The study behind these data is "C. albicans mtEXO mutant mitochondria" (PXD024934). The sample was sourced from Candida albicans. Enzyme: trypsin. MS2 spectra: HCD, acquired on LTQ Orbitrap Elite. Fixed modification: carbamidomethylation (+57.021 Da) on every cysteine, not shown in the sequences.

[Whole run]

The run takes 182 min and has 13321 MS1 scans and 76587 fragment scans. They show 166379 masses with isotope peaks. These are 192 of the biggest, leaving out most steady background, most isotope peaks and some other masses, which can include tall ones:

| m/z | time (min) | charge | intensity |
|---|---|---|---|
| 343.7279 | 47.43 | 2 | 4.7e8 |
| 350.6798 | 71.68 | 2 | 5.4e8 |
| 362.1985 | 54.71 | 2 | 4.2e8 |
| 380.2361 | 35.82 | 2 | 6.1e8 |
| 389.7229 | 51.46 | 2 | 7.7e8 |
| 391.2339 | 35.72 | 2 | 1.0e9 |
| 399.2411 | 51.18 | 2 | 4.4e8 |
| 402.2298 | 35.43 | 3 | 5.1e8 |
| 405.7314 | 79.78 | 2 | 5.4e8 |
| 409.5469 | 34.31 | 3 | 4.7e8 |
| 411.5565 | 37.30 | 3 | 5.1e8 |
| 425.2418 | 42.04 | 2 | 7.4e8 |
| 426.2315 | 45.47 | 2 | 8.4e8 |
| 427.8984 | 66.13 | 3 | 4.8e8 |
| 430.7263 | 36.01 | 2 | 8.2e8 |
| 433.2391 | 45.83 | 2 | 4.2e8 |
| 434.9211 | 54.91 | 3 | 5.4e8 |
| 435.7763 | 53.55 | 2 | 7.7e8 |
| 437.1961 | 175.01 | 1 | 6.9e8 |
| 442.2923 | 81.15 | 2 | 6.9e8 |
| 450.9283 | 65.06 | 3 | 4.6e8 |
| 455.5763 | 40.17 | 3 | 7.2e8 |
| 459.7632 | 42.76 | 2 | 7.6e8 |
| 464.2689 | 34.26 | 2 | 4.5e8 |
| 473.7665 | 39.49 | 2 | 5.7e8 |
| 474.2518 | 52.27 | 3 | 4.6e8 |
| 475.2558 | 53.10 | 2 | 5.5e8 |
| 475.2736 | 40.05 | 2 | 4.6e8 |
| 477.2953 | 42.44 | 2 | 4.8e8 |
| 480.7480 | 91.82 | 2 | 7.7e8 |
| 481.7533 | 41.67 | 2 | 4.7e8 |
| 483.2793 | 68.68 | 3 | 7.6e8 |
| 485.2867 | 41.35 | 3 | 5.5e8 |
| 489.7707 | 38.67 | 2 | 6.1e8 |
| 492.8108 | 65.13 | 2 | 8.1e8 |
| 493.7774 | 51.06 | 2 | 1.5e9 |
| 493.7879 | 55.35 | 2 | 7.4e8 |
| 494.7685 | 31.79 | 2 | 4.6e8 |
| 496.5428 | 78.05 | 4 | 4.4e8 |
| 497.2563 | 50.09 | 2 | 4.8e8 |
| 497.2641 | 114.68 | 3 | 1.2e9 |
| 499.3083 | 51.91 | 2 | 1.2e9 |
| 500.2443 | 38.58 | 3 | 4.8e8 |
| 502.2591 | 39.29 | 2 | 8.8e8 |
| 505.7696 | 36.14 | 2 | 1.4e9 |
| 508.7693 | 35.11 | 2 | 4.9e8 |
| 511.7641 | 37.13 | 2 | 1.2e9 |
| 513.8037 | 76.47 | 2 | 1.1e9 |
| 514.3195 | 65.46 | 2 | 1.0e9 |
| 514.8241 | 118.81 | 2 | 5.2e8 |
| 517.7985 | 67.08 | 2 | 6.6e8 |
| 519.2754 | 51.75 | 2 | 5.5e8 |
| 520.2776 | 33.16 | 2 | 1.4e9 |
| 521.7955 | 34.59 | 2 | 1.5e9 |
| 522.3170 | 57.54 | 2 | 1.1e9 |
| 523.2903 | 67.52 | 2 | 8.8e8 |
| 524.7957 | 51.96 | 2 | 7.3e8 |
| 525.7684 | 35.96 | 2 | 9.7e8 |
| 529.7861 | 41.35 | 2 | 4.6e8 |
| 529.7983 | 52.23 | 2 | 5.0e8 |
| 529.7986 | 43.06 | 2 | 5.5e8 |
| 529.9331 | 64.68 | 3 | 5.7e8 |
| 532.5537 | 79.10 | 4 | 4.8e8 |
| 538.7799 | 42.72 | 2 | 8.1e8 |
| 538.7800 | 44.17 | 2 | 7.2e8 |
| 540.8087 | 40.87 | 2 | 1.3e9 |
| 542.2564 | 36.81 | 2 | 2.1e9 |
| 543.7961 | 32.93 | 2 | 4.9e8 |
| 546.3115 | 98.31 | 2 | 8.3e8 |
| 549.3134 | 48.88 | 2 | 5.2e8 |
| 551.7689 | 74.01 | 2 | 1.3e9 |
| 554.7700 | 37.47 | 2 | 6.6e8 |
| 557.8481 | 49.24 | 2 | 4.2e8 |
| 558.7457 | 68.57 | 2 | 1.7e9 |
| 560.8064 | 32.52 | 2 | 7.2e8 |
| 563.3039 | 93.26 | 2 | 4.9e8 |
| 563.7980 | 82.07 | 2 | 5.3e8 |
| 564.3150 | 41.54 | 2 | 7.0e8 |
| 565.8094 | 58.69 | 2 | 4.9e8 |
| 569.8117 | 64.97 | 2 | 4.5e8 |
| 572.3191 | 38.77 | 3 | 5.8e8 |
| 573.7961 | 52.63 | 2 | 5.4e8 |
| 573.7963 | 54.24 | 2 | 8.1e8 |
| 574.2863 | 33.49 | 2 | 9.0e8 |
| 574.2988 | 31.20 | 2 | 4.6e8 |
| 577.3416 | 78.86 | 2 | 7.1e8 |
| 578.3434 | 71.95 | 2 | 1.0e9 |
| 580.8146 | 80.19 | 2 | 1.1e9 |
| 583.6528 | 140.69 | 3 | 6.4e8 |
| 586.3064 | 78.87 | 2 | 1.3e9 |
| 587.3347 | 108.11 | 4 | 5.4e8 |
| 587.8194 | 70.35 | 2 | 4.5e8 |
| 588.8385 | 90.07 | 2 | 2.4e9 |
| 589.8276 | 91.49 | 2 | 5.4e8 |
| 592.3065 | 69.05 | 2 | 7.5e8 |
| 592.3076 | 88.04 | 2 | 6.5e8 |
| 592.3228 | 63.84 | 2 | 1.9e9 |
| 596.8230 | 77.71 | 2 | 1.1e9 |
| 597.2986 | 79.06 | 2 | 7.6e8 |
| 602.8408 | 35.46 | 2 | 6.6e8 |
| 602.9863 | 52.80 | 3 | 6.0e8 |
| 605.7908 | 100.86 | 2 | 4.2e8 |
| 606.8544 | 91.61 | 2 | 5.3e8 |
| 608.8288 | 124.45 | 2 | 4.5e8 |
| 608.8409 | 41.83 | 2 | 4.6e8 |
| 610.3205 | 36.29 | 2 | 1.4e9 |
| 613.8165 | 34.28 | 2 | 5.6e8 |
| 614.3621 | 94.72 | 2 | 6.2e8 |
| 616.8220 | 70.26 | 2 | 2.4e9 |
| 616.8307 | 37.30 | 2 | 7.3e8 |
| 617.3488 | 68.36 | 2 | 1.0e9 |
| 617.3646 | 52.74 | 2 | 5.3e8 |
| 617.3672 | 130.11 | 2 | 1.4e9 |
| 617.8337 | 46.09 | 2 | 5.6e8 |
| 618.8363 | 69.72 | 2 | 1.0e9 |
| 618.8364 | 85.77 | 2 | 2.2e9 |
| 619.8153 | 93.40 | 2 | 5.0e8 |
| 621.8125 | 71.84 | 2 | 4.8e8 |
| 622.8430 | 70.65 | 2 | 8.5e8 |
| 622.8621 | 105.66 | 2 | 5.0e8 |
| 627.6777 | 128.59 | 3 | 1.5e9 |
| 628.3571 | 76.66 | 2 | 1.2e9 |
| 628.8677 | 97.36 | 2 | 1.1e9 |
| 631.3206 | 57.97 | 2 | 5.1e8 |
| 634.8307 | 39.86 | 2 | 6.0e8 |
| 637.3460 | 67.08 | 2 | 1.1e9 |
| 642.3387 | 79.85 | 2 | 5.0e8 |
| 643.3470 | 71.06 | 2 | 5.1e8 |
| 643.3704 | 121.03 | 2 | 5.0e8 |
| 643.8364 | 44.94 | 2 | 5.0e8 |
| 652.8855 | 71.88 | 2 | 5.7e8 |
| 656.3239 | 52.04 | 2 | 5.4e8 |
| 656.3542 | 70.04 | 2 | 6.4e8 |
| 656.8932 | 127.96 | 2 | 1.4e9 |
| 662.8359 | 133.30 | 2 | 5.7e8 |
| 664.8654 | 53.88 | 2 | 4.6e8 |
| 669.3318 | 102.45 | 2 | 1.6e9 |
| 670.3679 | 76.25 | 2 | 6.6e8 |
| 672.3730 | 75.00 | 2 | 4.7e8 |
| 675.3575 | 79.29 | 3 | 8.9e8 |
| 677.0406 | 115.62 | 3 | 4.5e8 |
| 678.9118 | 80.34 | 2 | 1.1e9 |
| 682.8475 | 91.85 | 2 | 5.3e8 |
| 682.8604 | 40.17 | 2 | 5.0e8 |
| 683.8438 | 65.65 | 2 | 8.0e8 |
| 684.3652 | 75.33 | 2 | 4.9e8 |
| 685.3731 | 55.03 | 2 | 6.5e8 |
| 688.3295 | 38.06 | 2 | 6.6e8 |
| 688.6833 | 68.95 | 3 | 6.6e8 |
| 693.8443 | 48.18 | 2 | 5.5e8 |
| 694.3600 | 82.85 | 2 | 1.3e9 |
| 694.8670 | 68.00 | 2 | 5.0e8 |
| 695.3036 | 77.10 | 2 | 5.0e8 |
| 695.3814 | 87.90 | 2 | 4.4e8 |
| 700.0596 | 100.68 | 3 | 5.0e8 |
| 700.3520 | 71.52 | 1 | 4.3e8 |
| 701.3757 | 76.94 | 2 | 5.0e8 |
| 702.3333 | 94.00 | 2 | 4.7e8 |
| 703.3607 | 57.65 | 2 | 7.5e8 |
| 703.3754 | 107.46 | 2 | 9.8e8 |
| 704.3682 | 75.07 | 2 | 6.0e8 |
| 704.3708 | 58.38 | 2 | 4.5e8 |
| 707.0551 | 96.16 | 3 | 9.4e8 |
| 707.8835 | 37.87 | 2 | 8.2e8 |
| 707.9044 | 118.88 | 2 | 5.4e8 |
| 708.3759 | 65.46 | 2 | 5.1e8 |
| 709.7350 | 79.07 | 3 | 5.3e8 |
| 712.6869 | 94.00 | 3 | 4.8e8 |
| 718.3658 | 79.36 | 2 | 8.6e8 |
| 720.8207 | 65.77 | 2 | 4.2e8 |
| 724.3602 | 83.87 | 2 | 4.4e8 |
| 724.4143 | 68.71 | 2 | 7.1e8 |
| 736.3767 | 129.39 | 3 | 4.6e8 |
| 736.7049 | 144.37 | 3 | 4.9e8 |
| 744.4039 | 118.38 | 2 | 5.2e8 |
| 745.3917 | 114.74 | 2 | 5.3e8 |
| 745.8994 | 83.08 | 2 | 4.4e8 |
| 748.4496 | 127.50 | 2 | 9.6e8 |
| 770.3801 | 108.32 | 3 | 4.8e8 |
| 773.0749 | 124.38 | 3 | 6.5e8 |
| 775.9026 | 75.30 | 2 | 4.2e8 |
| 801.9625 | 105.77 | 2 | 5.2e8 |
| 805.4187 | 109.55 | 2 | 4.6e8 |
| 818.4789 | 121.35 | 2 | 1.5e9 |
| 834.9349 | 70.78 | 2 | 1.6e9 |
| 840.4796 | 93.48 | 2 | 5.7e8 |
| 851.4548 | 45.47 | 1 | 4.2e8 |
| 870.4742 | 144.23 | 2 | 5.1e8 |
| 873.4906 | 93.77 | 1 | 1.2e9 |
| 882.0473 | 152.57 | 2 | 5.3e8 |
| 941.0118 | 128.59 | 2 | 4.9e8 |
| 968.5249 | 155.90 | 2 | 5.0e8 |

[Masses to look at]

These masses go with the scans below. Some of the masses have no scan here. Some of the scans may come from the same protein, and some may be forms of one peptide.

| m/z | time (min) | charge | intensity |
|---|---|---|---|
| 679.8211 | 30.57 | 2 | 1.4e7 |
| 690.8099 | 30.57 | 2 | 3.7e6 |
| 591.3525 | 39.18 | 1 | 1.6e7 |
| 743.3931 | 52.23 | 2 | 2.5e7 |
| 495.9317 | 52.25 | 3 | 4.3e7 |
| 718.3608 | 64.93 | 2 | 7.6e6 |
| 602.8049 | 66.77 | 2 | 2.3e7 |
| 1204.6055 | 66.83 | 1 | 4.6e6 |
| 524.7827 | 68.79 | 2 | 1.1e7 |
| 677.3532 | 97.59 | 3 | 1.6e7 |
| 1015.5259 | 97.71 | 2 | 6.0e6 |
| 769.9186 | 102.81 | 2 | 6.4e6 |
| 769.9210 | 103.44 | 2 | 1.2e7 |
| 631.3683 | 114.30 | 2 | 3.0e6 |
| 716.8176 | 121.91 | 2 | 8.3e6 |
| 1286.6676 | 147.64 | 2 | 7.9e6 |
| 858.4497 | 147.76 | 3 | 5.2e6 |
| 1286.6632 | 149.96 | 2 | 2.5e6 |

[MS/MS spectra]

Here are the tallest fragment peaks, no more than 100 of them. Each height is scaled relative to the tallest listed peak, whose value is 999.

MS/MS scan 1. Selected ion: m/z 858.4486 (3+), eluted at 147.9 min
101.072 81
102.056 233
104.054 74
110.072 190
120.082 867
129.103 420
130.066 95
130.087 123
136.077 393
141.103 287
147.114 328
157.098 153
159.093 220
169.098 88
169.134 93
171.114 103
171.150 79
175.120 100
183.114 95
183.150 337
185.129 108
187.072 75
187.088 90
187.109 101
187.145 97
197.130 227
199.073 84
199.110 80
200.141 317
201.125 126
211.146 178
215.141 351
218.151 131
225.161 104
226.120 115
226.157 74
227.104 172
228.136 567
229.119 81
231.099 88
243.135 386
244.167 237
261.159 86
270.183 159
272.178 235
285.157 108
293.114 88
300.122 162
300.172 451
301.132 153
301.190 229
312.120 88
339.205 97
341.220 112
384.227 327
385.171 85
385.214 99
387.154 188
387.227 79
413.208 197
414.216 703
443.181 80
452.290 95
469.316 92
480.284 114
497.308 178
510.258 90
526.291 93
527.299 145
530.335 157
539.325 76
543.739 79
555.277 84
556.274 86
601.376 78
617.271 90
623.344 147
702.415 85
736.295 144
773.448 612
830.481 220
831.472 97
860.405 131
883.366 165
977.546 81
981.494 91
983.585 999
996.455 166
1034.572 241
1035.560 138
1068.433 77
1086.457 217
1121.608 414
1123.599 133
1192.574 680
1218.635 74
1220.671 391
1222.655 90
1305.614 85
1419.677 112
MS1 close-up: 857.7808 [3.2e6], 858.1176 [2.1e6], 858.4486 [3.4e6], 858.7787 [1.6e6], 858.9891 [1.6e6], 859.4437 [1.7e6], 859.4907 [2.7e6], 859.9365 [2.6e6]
Likeliest peptide: ELFPESELTEENGIPLPSDIITK with an M+2 precursor [55%]
Protein: Electron transfer flavoprotein-ubiquinone oxidoreductase (CAALFM_C501960CA, A0A1D8PNB3), if the peptide is right
Peak labels: 147.11 y1, 773.45 y7, 387.23 y7 2+, 983.59 y9, 243.14 b2, 129.10 y1-H2O, 130.09 y1-NH3, 102.06 a1, 215.14 a2, 285.16 internal-NGI, 300.12 internal-PSD, 413.21 internal-LPSD, 443.18 internal-PESE, 510.26 internal-PLPSD, 526.29 internal-PSDII, 623.34 internal-PLPSDI, 120.08 immonium F

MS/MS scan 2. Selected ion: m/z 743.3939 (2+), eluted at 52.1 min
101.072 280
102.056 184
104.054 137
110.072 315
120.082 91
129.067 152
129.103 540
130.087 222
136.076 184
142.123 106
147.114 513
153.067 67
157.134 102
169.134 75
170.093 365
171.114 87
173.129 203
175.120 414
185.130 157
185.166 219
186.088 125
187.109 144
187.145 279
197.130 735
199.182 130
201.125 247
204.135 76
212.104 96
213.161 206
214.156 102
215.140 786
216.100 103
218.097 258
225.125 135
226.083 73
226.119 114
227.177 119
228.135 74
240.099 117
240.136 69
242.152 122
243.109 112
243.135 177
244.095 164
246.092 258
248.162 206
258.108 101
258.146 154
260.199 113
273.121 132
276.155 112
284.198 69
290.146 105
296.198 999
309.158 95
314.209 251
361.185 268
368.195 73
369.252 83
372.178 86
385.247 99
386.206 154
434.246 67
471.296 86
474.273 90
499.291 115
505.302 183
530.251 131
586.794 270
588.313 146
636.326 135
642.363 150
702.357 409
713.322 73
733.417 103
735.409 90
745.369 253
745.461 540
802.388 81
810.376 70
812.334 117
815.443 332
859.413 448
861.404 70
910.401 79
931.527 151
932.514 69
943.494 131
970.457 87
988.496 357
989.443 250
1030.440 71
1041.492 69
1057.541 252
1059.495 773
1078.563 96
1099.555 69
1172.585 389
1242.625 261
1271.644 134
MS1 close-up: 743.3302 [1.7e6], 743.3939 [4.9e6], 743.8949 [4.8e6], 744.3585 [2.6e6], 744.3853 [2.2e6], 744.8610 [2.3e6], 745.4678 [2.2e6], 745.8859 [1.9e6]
Likeliest peptide: LTVLAEGCHGSLTK [99%]
Protein: Electron transfer flavoprotein-ubiquinone oxidoreductase (CAALFM_C501960CA, A0A1D8PNB3)
Peak labels: 147.11 y1, 248.16 y2, 505.30 y5, 642.36 y6, 802.39 y7, 859.41 y8, 1059.50 y10, 530.25 y10 2+, 1172.59 y11, 586.79 y11 2+, 1271.64 y12, 636.33 y12 2+, 215.14 b2, 314.21 b3, 129.10 y1-H2O, 130.09 y1-NH3, 1041.49 y10-H2O, 197.13 b2-H2O, 296.20 b3-H2O, 187.15 a2, 240.10 internal-AEG-H2O, 240.14 internal-GSL-H2O, 258.11 internal-AEG, 258.15 internal-GSL, 284.20 internal-VLA, 385.25 internal-TVLA, 102.06 immonium E, 110.07 immonium H
Likely co-fragmented peptide: NMGQNQINNIADR, 2+, precursor 744.36. Ions: 175.12 y1, 246.09 b2, 290.15 y2, 361.19 y3, 474.27 y4, 588.31 y5, 702.36 y6, 815.44 y7, 1057.54 y9, 1242.63 y11

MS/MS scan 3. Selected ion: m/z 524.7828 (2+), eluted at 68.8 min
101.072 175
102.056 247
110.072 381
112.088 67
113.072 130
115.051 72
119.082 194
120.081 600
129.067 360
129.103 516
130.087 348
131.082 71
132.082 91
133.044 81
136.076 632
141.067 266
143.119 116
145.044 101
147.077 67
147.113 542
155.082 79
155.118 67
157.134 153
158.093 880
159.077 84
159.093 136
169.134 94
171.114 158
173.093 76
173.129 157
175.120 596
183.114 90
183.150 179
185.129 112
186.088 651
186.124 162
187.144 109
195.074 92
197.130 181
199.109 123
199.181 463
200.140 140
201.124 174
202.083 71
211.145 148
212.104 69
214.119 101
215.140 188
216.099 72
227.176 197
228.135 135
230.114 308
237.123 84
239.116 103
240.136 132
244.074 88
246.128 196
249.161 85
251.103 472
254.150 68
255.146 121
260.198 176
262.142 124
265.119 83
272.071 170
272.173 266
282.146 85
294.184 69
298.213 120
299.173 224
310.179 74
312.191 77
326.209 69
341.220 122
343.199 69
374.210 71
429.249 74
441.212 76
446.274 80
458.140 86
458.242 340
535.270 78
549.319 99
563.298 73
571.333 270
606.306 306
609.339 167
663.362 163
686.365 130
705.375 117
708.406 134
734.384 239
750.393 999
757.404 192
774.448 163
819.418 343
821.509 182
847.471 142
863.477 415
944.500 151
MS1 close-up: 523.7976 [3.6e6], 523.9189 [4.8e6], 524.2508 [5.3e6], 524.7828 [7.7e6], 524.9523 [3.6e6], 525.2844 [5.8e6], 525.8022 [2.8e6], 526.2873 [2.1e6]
Likeliest peptide: NAISNFNLR [99%]
Protein: Electron transfer flavoprotein-ubiquinone oxidoreductase (CAALFM_C501960CA, A0A1D8PNB3)
Peak labels: 175.12 y1, 549.32 y4, 663.36 y5, 750.39 y6, 863.48 y7, 186.09 b2, 299.17 b3, 282.15 b3-NH3, 158.09 a2, 112.09 immonium R-NH3, 120.08 immonium F

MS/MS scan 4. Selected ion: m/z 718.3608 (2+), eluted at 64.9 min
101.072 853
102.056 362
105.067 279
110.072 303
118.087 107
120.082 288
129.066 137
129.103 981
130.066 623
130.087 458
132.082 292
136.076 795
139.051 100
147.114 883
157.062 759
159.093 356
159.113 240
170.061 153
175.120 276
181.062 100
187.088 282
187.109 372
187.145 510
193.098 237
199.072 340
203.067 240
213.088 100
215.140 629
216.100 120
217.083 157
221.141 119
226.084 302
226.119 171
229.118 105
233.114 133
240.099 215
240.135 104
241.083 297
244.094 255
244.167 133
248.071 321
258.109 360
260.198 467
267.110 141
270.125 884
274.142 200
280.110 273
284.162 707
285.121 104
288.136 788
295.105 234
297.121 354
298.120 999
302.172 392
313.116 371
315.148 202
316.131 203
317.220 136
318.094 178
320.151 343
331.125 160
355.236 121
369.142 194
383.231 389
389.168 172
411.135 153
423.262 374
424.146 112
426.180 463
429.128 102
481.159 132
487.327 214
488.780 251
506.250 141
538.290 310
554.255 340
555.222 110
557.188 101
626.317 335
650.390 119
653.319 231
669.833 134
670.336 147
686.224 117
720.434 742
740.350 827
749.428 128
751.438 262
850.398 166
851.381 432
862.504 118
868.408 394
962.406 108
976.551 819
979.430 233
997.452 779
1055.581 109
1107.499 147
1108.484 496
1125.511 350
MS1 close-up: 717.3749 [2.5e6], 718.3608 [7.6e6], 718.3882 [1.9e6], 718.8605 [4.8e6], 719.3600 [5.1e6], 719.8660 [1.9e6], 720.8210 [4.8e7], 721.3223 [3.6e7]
Likeliest peptide: ENSEPQTYGLGIK [99%]
Protein: Electron transfer flavoprotein-ubiquinone oxidoreductase (CAALFM_C501960CA, A0A1D8PNB3)
Peak labels: 147.11 y1, 260.20 y2, 317.22 y3, 487.33 y5, 650.39 y6, 751.44 y7, 976.55 y9, 488.78 y9 2+, 244.09 b2, 331.13 b3, 129.10 y1-H2O, 130.09 y1-NH3, 226.08 b2-H2O, 313.12 b3-H2O, 102.06 a1, 216.10 a2, 101.07 immonium Q, 136.08 immonium Y

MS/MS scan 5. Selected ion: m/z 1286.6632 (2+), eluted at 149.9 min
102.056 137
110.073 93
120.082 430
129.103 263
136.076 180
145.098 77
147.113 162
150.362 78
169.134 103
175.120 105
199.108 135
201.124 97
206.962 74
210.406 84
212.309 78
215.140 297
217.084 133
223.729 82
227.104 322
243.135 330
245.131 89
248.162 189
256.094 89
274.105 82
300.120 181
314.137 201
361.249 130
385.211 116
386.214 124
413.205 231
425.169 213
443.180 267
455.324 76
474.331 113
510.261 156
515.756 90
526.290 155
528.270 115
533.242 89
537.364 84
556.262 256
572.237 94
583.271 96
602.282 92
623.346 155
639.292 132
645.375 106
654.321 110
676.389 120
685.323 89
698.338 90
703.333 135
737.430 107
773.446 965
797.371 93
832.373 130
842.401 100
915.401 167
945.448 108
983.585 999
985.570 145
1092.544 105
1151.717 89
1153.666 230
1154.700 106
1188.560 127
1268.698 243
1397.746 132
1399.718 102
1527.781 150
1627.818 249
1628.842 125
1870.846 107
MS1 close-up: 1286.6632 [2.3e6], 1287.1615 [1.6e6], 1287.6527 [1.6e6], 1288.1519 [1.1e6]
Likeliest peptide: ELFPESELTEEN[+0.9840]GIPLPSDIITK [90%]
Protein: Electron transfer flavoprotein-ubiquinone oxidoreductase (CAALFM_C501960CA, A0A1D8PNB3)
Peak labels: 147.11 y1, 248.16 y2, 361.25 y3, 474.33 y4, 676.39 y6, 773.45 y7, 983.59 y9, 1153.67 y11, 1268.70 y12, 1397.75 y13, 1627.82 y15, 243.14 b2, 703.33 b6, 832.37 b7, 945.45 b8, 129.10 y1-H2O, 685.32 b6-H2O, 102.06 a1, 215.14 a2, 199.11 internal-PE-CO, 217.08 internal-ES, 227.10 internal-PE, 245.13 internal-FP, 300.12 internal-PSD, 314.14 internal-PES, 413.21 internal-LPSD, 443.18 internal-PESE, 510.26 internal-PLPSD, 526.29 internal-PSDII, 556.26 internal-PESEL, 623.35 internal-PLPSDI, 120.08 immonium F

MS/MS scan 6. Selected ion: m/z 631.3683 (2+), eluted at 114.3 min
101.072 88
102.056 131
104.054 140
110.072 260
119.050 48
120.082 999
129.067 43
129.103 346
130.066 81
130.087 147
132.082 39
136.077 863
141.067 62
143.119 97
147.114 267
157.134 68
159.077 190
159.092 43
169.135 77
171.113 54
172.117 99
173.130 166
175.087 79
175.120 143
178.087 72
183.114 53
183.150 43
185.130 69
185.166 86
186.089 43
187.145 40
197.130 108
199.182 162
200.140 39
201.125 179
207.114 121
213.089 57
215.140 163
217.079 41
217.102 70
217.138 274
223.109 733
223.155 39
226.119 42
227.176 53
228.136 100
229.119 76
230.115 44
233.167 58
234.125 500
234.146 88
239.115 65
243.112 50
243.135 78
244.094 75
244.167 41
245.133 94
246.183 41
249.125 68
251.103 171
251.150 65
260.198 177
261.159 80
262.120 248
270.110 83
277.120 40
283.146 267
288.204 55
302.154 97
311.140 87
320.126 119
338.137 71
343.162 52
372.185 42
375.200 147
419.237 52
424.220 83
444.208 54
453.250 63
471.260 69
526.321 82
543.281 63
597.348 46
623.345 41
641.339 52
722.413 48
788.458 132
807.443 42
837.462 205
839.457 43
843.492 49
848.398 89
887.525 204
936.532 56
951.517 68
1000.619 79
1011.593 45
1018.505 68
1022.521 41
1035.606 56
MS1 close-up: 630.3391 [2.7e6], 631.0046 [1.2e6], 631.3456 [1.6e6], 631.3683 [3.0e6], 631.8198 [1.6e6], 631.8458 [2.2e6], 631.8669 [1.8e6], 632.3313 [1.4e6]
Likeliest peptide: NFIVSLNEVVK [90%]
Protein: Electron transfer flavoprotein-ubiquinone oxidoreductase (CAALFM_C501960CA, A0A1D8PNB3)
Peak labels: 147.11 y1, 246.18 y2, 788.46 y7, 887.53 y8, 1000.62 y9, 262.12 b2, 129.10 y1-H2O, 130.09 y1-NH3, 234.13 a2, 343.16 internal-NEV, 102.06 immonium E, 120.08 immonium F

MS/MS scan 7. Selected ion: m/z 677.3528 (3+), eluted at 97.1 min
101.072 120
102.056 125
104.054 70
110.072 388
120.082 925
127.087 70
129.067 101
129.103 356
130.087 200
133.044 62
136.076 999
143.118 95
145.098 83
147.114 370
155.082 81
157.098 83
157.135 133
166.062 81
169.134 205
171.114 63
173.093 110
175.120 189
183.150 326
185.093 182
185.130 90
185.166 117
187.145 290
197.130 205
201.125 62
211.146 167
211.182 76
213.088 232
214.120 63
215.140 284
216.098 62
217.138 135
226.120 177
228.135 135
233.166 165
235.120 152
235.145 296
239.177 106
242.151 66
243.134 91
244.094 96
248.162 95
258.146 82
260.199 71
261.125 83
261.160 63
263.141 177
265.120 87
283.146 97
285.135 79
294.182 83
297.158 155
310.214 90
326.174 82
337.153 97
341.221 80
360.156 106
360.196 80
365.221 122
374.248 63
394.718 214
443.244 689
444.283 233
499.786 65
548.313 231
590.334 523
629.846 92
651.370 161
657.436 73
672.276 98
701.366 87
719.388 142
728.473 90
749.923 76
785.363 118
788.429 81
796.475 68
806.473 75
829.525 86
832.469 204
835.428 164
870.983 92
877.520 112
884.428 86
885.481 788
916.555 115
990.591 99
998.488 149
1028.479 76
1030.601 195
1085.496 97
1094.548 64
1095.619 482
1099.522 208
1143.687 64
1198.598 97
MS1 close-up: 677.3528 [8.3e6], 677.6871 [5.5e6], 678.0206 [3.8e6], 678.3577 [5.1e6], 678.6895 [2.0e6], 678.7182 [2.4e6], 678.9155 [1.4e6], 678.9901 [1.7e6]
Likeliest peptide: AGDFGSHIVSGAVIEPQAFK [99%]
Protein: Electron transfer flavoprotein-ubiquinone oxidoreductase (CAALFM_C501960CA, A0A1D8PNB3)
Peak labels: 147.11 y1, 294.18 y2, 365.22 y3, 590.33 y5, 360.20 y6 2+, 832.47 y7, 129.07 b2, 244.09 b3, 672.28 b7, 785.36 b8, 884.43 b9, 1028.48 b11, 1099.52 b12, 1198.60 b13, 129.10 y1-H2O, 130.09 y1-NH3, 701.37 y6-H2O, 885.48 y17-NH3 2+, 101.07 a2, 216.10 a3, 228.14 internal-GAV, 297.16 internal-PQA, 341.22 internal-GAVI, 102.06 immonium E, 110.07 immonium H, 120.08 immonium F

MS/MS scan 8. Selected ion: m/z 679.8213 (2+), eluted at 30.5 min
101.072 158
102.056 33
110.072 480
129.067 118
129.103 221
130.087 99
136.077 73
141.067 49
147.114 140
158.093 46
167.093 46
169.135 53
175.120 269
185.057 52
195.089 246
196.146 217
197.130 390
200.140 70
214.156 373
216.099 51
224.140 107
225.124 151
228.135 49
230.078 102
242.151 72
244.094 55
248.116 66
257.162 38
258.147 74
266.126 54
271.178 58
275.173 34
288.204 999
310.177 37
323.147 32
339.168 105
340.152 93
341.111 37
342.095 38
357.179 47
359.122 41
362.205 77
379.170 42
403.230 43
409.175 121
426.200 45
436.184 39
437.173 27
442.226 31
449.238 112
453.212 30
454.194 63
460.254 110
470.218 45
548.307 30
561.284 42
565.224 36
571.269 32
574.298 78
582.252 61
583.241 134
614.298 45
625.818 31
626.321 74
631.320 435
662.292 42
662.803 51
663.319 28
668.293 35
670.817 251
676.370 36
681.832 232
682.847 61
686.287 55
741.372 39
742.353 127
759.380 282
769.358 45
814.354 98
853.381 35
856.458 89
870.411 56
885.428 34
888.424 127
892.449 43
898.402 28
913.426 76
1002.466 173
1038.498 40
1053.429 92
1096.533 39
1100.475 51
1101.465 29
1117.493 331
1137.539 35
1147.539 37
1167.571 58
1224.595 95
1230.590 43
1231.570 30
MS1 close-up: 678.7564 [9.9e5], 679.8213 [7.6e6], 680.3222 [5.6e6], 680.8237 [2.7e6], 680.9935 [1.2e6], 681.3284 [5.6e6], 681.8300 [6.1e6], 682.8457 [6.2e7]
Likeliest peptide: QLDNEQGNGDLR [99%]
Protein: Electron transfer flavoprotein-ubiquinone oxidoreductase (CAALFM_C501960CA, A0A1D8PNB3)
Peak labels: 175.12 y1, 288.20 y2, 403.23 y3, 460.25 y4, 574.30 y5, 631.32 y6, 759.38 y7, 888.42 y8, 1002.47 y9, 1117.49 y10, 242.15 b2, 357.18 b3, 158.09 y1-NH3, 271.18 y2-NH3, 614.30 y6-NH3, 741.37 y7-H2O, 742.35 y7-NH3, 870.41 y8-H2O, 1100.48 y10-NH3, 224.14 b2-H2O, 225.12 b2-NH3, 339.17 b3-H2O, 340.15 b3-NH3, 453.21 b4-H2O, 454.19 b4-NH3, 582.25 b5-H2O, 583.24 b5-NH3, 1053.43 b10-H2O, 101.07 a1, 214.16 a2, 670.82 p-H2O 2+, 216.10 internal-NE-CO, 230.08 internal-DN, 244.09 internal-NE, 341.11 internal-DNE-H2O, 359.12 internal-DNE, 102.06 immonium E

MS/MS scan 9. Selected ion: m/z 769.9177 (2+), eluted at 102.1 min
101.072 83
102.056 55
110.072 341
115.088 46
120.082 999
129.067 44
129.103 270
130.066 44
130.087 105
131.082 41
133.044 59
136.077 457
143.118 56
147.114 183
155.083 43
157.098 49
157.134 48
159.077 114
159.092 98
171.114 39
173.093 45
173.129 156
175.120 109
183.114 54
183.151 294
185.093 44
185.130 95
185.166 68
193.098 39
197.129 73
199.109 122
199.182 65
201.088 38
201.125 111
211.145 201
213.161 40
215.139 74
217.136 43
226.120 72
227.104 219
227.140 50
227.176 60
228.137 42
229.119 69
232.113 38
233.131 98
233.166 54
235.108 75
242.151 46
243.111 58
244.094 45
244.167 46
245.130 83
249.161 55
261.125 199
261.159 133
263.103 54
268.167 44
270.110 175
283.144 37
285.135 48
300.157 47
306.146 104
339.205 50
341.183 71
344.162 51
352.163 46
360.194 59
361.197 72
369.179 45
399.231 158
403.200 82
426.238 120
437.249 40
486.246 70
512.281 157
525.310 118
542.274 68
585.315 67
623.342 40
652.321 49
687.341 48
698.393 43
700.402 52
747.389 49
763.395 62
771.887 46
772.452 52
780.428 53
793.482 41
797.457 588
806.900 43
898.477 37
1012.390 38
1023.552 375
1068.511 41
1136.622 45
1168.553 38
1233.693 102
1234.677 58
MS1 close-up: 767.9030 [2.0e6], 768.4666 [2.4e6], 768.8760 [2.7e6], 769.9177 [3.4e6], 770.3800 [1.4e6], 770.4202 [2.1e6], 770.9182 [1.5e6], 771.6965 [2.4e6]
Likeliest peptide: SAFPLPEPPQLTNK [99%]
Protein: Electron transfer flavoprotein-ubiquinone oxidoreductase (CAALFM_C501960CA, A0A1D8PNB3)
Peak labels: 147.11 y1, 261.16 y2, 700.40 y6, 797.46 y7, 399.23 y7 2+, 1023.55 y9, 512.28 y9 2+, 1233.69 y11, 159.08 b2, 306.15 b3, 403.20 b4, 129.10 y1-H2O, 130.09 y1-NH3, 780.43 y7-NH3, 131.08 a2, 339.21 internal-PQL, 101.07 immonium Q, 102.06 immonium E, 120.08 immonium F

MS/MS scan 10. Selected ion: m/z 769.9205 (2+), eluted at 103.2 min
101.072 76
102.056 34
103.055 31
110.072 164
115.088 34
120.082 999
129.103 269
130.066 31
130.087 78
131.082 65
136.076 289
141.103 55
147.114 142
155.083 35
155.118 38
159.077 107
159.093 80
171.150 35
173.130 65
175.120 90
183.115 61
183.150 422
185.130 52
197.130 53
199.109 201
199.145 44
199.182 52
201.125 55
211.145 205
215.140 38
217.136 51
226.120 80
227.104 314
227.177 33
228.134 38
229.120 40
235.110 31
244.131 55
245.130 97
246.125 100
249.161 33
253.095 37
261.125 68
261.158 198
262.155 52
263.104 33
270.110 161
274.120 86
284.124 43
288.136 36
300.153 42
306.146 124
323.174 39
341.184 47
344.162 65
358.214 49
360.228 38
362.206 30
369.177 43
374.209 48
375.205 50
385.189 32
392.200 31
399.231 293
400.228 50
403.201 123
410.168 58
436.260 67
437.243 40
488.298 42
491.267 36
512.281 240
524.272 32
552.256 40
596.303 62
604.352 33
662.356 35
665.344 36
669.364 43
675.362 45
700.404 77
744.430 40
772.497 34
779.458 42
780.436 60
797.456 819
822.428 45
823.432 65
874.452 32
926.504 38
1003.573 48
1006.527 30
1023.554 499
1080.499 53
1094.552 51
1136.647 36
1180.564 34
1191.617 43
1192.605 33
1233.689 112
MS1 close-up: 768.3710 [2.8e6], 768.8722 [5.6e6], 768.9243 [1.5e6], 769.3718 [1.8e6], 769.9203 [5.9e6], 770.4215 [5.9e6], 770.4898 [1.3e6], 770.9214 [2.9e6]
Same precursor as scan 9. The peaks in common include that scan's y1, y2, y6, y7, y7 2+, y9, y9 2+ and y11.
Likeliest peptide: SAFPLPEPPQLTNK [99%]
Protein: Electron transfer flavoprotein-ubiquinone oxidoreductase (CAALFM_C501960CA, A0A1D8PNB3)
Peak labels: 147.11 y1, 261.16 y2, 362.21 y3, 700.40 y6, 797.46 y7, 399.23 y7 2+, 926.50 y8, 1023.55 y9, 512.28 y9 2+, 1136.65 y10, 1233.69 y11, 159.08 b2, 306.15 b3, 403.20 b4, 129.10 y1-H2O, 130.09 y1-NH3, 244.13 y2-NH3, 780.44 y7-NH3, 1006.53 y9-NH3, 288.14 b3-H2O, 385.19 b4-H2O, 131.08 a2, 375.21 a4, 183.15 internal-PL-CO, 197.13 internal-LT-H2O, 199.11 internal-PE-CO, 211.15 internal-PL, 215.14 internal-LT, 217.14 internal-FP-CO, 226.12 internal-PQ, 227.10 internal-PE, 245.13 internal-FP, 323.17 internal-PPQ, 358.21 internal-FPL, 436.26 internal-PPQL, 437.24 internal-PLPE, 662.36 internal-PEPPQL, 101.07 immonium Q, 102.06 immonium E, 120.08 immonium F

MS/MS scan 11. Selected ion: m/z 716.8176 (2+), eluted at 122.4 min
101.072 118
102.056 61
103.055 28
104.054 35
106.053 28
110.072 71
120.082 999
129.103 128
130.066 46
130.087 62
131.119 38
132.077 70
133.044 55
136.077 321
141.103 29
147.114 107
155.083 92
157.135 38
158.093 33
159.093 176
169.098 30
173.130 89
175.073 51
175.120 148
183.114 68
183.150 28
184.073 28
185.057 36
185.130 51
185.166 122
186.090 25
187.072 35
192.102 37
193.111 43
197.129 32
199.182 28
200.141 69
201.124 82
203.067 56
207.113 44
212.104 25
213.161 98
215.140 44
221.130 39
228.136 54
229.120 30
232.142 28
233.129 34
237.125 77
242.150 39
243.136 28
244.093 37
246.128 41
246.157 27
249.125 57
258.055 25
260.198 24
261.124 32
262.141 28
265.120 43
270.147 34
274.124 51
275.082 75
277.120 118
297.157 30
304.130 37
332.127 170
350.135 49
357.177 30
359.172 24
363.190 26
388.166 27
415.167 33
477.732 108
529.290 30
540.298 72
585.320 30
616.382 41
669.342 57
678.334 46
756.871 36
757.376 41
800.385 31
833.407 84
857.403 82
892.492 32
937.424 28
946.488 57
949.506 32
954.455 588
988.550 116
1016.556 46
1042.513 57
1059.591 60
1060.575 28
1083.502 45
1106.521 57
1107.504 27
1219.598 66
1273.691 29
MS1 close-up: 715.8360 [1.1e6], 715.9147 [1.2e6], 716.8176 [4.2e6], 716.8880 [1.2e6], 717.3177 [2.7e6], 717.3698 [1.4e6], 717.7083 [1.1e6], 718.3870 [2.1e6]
Likeliest peptide: DSFEPGMEFFAR [99%]
Protein: Electron transfer flavoprotein-ubiquinone oxidoreductase (CAALFM_C501960CA, A0A1D8PNB3)
Peak labels: 175.12 y1, 246.16 y2, 540.30 y4, 669.34 y5, 800.39 y6, 857.40 y7, 954.46 y8, 477.73 y8 2+, 1083.50 y9, 203.07 b2, 350.14 b3, 158.09 y1-NH3, 937.42 y8-NH3, 185.06 b2-H2O, 332.13 b3-H2O, 175.07 a2, 415.17 internal-EPGM, 102.06 immonium E, 104.05 immonium M, 120.08 immonium F

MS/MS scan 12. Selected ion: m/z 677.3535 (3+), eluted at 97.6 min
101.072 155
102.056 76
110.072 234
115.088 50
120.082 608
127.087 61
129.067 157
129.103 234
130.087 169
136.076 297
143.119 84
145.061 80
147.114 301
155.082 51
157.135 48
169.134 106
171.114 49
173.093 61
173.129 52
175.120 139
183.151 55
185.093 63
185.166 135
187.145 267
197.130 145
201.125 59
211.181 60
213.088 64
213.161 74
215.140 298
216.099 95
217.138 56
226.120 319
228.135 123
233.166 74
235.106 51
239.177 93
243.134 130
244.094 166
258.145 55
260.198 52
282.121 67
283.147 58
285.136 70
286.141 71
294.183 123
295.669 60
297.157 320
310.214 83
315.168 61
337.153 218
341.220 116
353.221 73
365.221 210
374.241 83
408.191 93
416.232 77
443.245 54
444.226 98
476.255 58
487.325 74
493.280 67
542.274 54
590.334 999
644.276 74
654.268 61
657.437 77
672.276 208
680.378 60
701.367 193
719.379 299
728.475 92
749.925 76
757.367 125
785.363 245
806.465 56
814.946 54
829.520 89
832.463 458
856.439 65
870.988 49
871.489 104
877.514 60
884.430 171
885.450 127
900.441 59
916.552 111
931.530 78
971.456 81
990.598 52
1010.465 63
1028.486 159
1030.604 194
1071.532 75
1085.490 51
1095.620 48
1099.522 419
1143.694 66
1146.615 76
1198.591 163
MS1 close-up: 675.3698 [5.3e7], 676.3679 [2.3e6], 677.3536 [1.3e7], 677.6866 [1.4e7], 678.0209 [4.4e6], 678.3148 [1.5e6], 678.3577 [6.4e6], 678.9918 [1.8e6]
The same precursor as scan 7. The peaks in common include that scan's b11, b12, b13, y1, y2, y3, y5 and y7.
Likeliest peptide: AGDFGSHIVSGAVIEPQAFK [99%]
Protein: Electron transfer flavoprotein-ubiquinone oxidoreductase (CAALFM_C501960CA, A0A1D8PNB3)
Peak labels: 147.11 y1, 294.18 y2, 365.22 y3, 493.28 y4, 590.33 y5, 295.67 y5 2+, 719.38 y6, 832.46 y7, 931.53 y8, 1146.62 y11, 129.07 b2, 244.09 b3, 672.28 b7, 785.36 b8, 884.43 b9, 971.46 b10, 1028.49 b11, 1099.52 b12, 1198.59 b13, 129.10 y1-H2O, 130.09 y1-NH3, 476.26 y4-NH3, 701.37 y6-H2O, 654.27 b7-H2O, 101.07 a2, 216.10 a3, 757.37 a8, 856.44 a9, 1071.53 a12, 143.12 internal-AV-CO, 145.06 internal-GS, 171.11 internal-AV, 185.17 internal-IV-CO, 213.16 internal-IV, 215.14 internal-IE-CO, 226.12 internal-PQ, 228.14 internal-GAV, 243.13 internal-IE, 282.12 internal-GSH, 297.16 internal-PQA, 315.17 internal-VSGA, 341.22 internal-GAVI, 444.23 internal-PQAF, 102.06 immonium E, 110.07 immonium H, 120.08 immonium F

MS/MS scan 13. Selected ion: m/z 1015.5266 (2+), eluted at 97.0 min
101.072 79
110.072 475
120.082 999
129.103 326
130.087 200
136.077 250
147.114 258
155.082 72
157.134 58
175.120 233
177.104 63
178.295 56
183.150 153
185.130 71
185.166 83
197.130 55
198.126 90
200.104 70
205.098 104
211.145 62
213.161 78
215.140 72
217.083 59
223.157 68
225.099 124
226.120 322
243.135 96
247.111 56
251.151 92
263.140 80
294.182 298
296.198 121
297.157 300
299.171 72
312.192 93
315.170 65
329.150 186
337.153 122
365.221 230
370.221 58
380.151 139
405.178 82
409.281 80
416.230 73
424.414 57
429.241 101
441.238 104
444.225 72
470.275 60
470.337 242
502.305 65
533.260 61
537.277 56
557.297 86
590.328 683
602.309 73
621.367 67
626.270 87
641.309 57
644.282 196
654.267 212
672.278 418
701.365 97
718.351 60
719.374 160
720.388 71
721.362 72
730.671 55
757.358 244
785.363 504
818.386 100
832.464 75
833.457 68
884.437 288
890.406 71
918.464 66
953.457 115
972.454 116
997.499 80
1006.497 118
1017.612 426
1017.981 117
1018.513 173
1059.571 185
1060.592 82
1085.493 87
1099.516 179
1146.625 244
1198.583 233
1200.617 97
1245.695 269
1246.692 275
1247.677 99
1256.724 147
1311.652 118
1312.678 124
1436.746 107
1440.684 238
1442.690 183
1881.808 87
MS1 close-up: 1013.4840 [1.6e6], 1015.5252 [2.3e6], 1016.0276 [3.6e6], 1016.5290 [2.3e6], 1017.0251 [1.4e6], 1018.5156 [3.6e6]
The same neutral mass as scan 12, in a different charge state. Shared peaks include that scan's b13, y1, y2, y3, y5, y6, y7 and y11.
Likeliest peptide: AGDFGSHIVSGAVIEPQAFK [99%]
Protein: Electron transfer flavoprotein-ubiquinone oxidoreductase (CAALFM_C501960CA, A0A1D8PNB3)
Peak labels: 147.11 y1, 294.18 y2, 365.22 y3, 590.33 y5, 719.37 y6, 832.46 y7, 1059.57 y10, 1146.63 y11, 1245.70 y12, 672.28 b7, 785.36 b8, 884.44 b9, 1099.52 b12, 1198.58 b13, 1311.65 b14, 1440.68 b15, 129.10 y1-H2O, 130.09 y1-NH3, 701.37 y6-H2O, 654.27 b7-H2O, 953.46 b10-H2O, 101.07 a2, 644.28 a7, 1006.50 p-H2O 2+, 177.10 internal-FG-CO, 185.17 internal-IV-CO, 198.13 internal-PQ-CO, 200.10 internal-QA, 205.10 internal-FG, 213.16 internal-IV, 215.14 internal-IE-CO, 223.16 internal-HI-CO, 225.10 internal-SH, 226.12 internal-PQ, 243.14 internal-IE, 251.15 internal-HI, 297.16 internal-PQA, 315.17 internal-VSGA, 444.23 internal-PQAF, 110.07 immonium H, 120.08 immonium F, 1246.69 y12 isotope

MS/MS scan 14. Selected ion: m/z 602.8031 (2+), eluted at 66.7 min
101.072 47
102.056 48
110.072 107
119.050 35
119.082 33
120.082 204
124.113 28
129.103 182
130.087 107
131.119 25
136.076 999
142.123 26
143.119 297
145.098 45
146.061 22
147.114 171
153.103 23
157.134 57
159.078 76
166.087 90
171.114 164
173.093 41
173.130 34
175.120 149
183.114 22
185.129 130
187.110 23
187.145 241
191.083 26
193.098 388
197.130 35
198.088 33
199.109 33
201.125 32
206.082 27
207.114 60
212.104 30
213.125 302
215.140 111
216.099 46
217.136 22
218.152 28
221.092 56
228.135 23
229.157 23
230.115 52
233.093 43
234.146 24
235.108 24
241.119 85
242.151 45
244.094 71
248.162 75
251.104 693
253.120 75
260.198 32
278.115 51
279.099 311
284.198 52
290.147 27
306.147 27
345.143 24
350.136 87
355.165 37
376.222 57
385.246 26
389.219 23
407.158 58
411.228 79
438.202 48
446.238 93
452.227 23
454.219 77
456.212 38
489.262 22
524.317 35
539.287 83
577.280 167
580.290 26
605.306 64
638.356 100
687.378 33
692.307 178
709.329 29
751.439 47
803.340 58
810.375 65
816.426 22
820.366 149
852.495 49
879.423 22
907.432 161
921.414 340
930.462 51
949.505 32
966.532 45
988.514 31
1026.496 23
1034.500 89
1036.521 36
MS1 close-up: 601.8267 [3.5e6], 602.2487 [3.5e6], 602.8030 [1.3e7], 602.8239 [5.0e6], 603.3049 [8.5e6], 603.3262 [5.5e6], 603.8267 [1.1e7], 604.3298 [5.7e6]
Likeliest peptide: GIITQDMGVDR [90%]
Protein: Electron transfer flavoprotein-ubiquinone oxidoreductase (CAALFM_C501960CA, A0A1D8PNB3)
Peak labels: 175.12 y1, 290.15 y2, 389.22 y3, 446.24 y4, 577.28 y5, 692.31 y6, 820.37 y7, 921.41 y8, 1034.50 y9, 171.11 b2, 284.20 b3, 385.25 b4, 803.34 y7-NH3, 153.10 b2-H2O, 143.12 a2, 345.14 internal-TQD, 101.07 immonium Q
Likely co-fragmented peptide: LALPTEQGYGR, 2+, precursor 602.83. Ions: 185.13 b2, 452.23 y4, 580.29 y5, 709.33 y6, 810.38 y7, 907.43 y8

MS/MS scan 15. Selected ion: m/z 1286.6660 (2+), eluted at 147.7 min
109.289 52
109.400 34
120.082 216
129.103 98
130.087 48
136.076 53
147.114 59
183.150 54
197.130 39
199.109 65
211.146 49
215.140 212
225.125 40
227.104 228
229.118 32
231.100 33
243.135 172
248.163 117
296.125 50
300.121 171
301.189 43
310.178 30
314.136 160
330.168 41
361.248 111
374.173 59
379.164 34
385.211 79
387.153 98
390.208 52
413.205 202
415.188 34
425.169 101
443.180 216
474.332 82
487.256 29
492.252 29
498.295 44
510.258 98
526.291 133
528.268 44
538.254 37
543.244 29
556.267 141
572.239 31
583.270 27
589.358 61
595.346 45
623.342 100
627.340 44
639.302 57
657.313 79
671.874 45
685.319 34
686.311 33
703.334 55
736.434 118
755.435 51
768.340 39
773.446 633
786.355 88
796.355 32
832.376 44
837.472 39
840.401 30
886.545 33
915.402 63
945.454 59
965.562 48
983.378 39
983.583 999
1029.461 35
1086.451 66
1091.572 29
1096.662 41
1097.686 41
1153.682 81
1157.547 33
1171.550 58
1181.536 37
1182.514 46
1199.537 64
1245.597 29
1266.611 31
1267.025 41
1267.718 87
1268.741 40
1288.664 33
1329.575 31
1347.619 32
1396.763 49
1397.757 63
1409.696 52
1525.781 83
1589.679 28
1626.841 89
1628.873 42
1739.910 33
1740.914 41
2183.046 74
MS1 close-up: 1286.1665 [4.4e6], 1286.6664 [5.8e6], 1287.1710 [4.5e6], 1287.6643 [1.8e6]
Likeliest peptide: ELFPESELTEENGIPLPSDIITK with an M+1 precursor [99%]
Protein: Electron transfer flavoprotein-ubiquinone oxidoreductase (CAALFM_C501960CA, A0A1D8PNB3)
Peak labels: 147.11 y1, 248.16 y2, 361.25 y3, 474.33 y4, 589.36 y5, 773.45 y7, 983.58 y9, 1096.66 y10, 1153.68 y11, 1267.72 y12, 1396.76 y13, 1525.78 y14, 1626.84 y15, 1739.91 y16, 1091.57 y20 2+, 243.14 b2, 390.21 b3, 487.26 b4, 703.33 b6, 832.38 b7, 945.45 b8, 129.10 y1-H2O, 130.09 y1-NH3, 755.44 y7-H2O, 965.56 y9-H2O, 225.13 b2-H2O, 685.32 b6-H2O, 1157.55 b10-H2O, 215.14 a2, 183.15 internal-IP-CO, 199.11 internal-PE-CO, 211.15 internal-IP, 227.10 internal-PE, 229.12 internal-DI, 231.10 internal-TE, 296.13 internal-PES-H2O, 300.12 internal-PSD, 314.14 internal-PES, 330.17 internal-SEL, 374.17 internal-FPE, 413.21 internal-LPSD, 443.18 internal-PESE, 510.26 internal-PLPSD, 526.29 internal-PSDII, 556.27 internal-PESEL, 623.34 internal-PLPSDI, 627.34 internal-PSDIIT, 657.31 internal-PESELT, 120.08 immonium F, 1397.76 y13 isotope, 1740.91 y16 isotope

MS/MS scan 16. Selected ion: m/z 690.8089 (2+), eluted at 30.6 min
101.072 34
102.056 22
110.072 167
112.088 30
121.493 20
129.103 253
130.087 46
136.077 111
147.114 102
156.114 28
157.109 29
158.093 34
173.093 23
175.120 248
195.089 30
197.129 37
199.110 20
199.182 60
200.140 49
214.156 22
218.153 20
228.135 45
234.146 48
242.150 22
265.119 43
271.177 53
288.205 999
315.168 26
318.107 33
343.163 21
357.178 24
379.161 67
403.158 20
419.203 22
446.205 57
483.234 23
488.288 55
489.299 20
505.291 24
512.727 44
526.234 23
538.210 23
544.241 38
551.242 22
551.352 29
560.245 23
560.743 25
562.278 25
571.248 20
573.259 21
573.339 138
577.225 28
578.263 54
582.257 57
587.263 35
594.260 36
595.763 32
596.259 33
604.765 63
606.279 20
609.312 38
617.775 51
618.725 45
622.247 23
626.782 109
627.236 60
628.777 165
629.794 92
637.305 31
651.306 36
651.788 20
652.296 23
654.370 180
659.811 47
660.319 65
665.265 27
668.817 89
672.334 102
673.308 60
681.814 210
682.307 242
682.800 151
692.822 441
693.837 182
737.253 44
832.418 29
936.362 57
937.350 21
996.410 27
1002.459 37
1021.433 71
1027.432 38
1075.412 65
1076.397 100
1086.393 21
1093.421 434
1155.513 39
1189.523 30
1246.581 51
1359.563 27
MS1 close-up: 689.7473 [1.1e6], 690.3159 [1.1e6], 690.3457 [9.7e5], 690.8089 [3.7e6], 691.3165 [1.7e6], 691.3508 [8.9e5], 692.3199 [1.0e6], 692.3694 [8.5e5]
Against scan 8, this peptide measures about 21.98 Da heavier. Recurring here: that scan's b2, y1, y2 and y9. Moved by the same mass: scan 8's b3 to 379.16.
Likeliest peptide: QLDNEQGNGDLR and a sodium ion in place of a proton (+21.982 Da), position not fixed by the fragments [90%]
Protein: Electron transfer flavoprotein-ubiquinone oxidoreductase (CAALFM_C501960CA, A0A1D8PNB3)
Peak labels: 175.12 y1, 288.21 y2, 1002.46 y9, 626.78 y11 2+, 242.15 b2, 379.16 b3, 622.25 b5, 1093.42 b10, 157.11 y1-H2O, 158.09 y1-NH3, 271.18 y2-NH3, 617.78 y11-H2O 2+, 1075.41 b10-H2O, 1076.40 b10-NH3, 101.07 a1, 214.16 a2, 681.81 p-H2O 2+, 102.06 immonium E, 112.09 immonium R-NH3

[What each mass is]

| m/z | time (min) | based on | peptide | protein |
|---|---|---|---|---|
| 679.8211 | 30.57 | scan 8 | QLDNEQGNGDLR | Electron transfer flavoprotein-ubiquinone oxidoreductase (A0A1D8PNB3) |
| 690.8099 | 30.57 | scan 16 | QLDNEQGNGDLR, carrying a sodium ion in place of a proton (+21.982 Da) at an undetermined site | Electron transfer flavoprotein-ubiquinone oxidoreductase (A0A1D8PNB3) |
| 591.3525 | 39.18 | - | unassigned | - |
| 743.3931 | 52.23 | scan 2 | LTVLAEGCHGSLTK | Electron transfer flavoprotein-ubiquinone oxidoreductase (A0A1D8PNB3) |
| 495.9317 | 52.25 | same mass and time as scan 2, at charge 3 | LTVLAEGCHGSLTK | Electron transfer flavoprotein-ubiquinone oxidoreductase (A0A1D8PNB3) |
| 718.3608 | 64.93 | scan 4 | ENSEPQTYGLGIK | Electron transfer flavoprotein-ubiquinone oxidoreductase (A0A1D8PNB3) |
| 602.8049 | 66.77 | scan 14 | GIITQDMGVDR | Electron transfer flavoprotein-ubiquinone oxidoreductase (A0A1D8PNB3) |
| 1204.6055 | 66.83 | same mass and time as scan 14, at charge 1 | GIITQDMGVDR | Electron transfer flavoprotein-ubiquinone oxidoreductase (A0A1D8PNB3) |
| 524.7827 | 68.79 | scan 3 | NAISNFNLR | Electron transfer flavoprotein-ubiquinone oxidoreductase (A0A1D8PNB3) |
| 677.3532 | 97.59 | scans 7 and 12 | AGDFGSHIVSGAVIEPQAFK | Electron transfer flavoprotein-ubiquinone oxidoreductase (A0A1D8PNB3) |
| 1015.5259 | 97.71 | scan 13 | AGDFGSHIVSGAVIEPQAFK | Electron transfer flavoprotein-ubiquinone oxidoreductase (A0A1D8PNB3) |
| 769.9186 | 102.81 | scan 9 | SAFPLPEPPQLTNK | Electron transfer flavoprotein-ubiquinone oxidoreductase (A0A1D8PNB3) |
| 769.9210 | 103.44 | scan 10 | SAFPLPEPPQLTNK | Electron transfer flavoprotein-ubiquinone oxidoreductase (A0A1D8PNB3) |
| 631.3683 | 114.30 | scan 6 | NFIVSLNEVVK | Electron transfer flavoprotein-ubiquinone oxidoreductase (A0A1D8PNB3) |
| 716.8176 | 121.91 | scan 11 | DSFEPGMEFFAR | Electron transfer flavoprotein-ubiquinone oxidoreductase (A0A1D8PNB3) |
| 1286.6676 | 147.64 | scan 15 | ELFPESELTEENGIPLPSDIITK with an M+1 precursor | Electron transfer flavoprotein-ubiquinone oxidoreductase (A0A1D8PNB3) |
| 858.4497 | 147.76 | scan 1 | ELFPESELTEENGIPLPSDIITK with an M+2 precursor (uncertain) | Electron transfer flavoprotein-ubiquinone oxidoreductase (A0A1D8PNB3), if the peptide is right |
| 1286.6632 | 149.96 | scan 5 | ELFPESELTEEN[+0.9840]GIPLPSDIITK | Electron transfer flavoprotein-ubiquinone oxidoreductase (A0A1D8PNB3) |

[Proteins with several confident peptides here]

- Scans 2, 3, 4, 5, 6, 7, 8, 9, 10, 11, 12, 13, 14, 15 and 16: 10 peptides of Electron transfer flavoprotein-ubiquinone oxidoreductase (CAALFM_C501960CA, A0A1D8PNB3). These scans cover residues 82-93, 100-142, 155-168, 171-181, 214-224 and 230-277 of its 627 residues. Scan 1 may belong here too.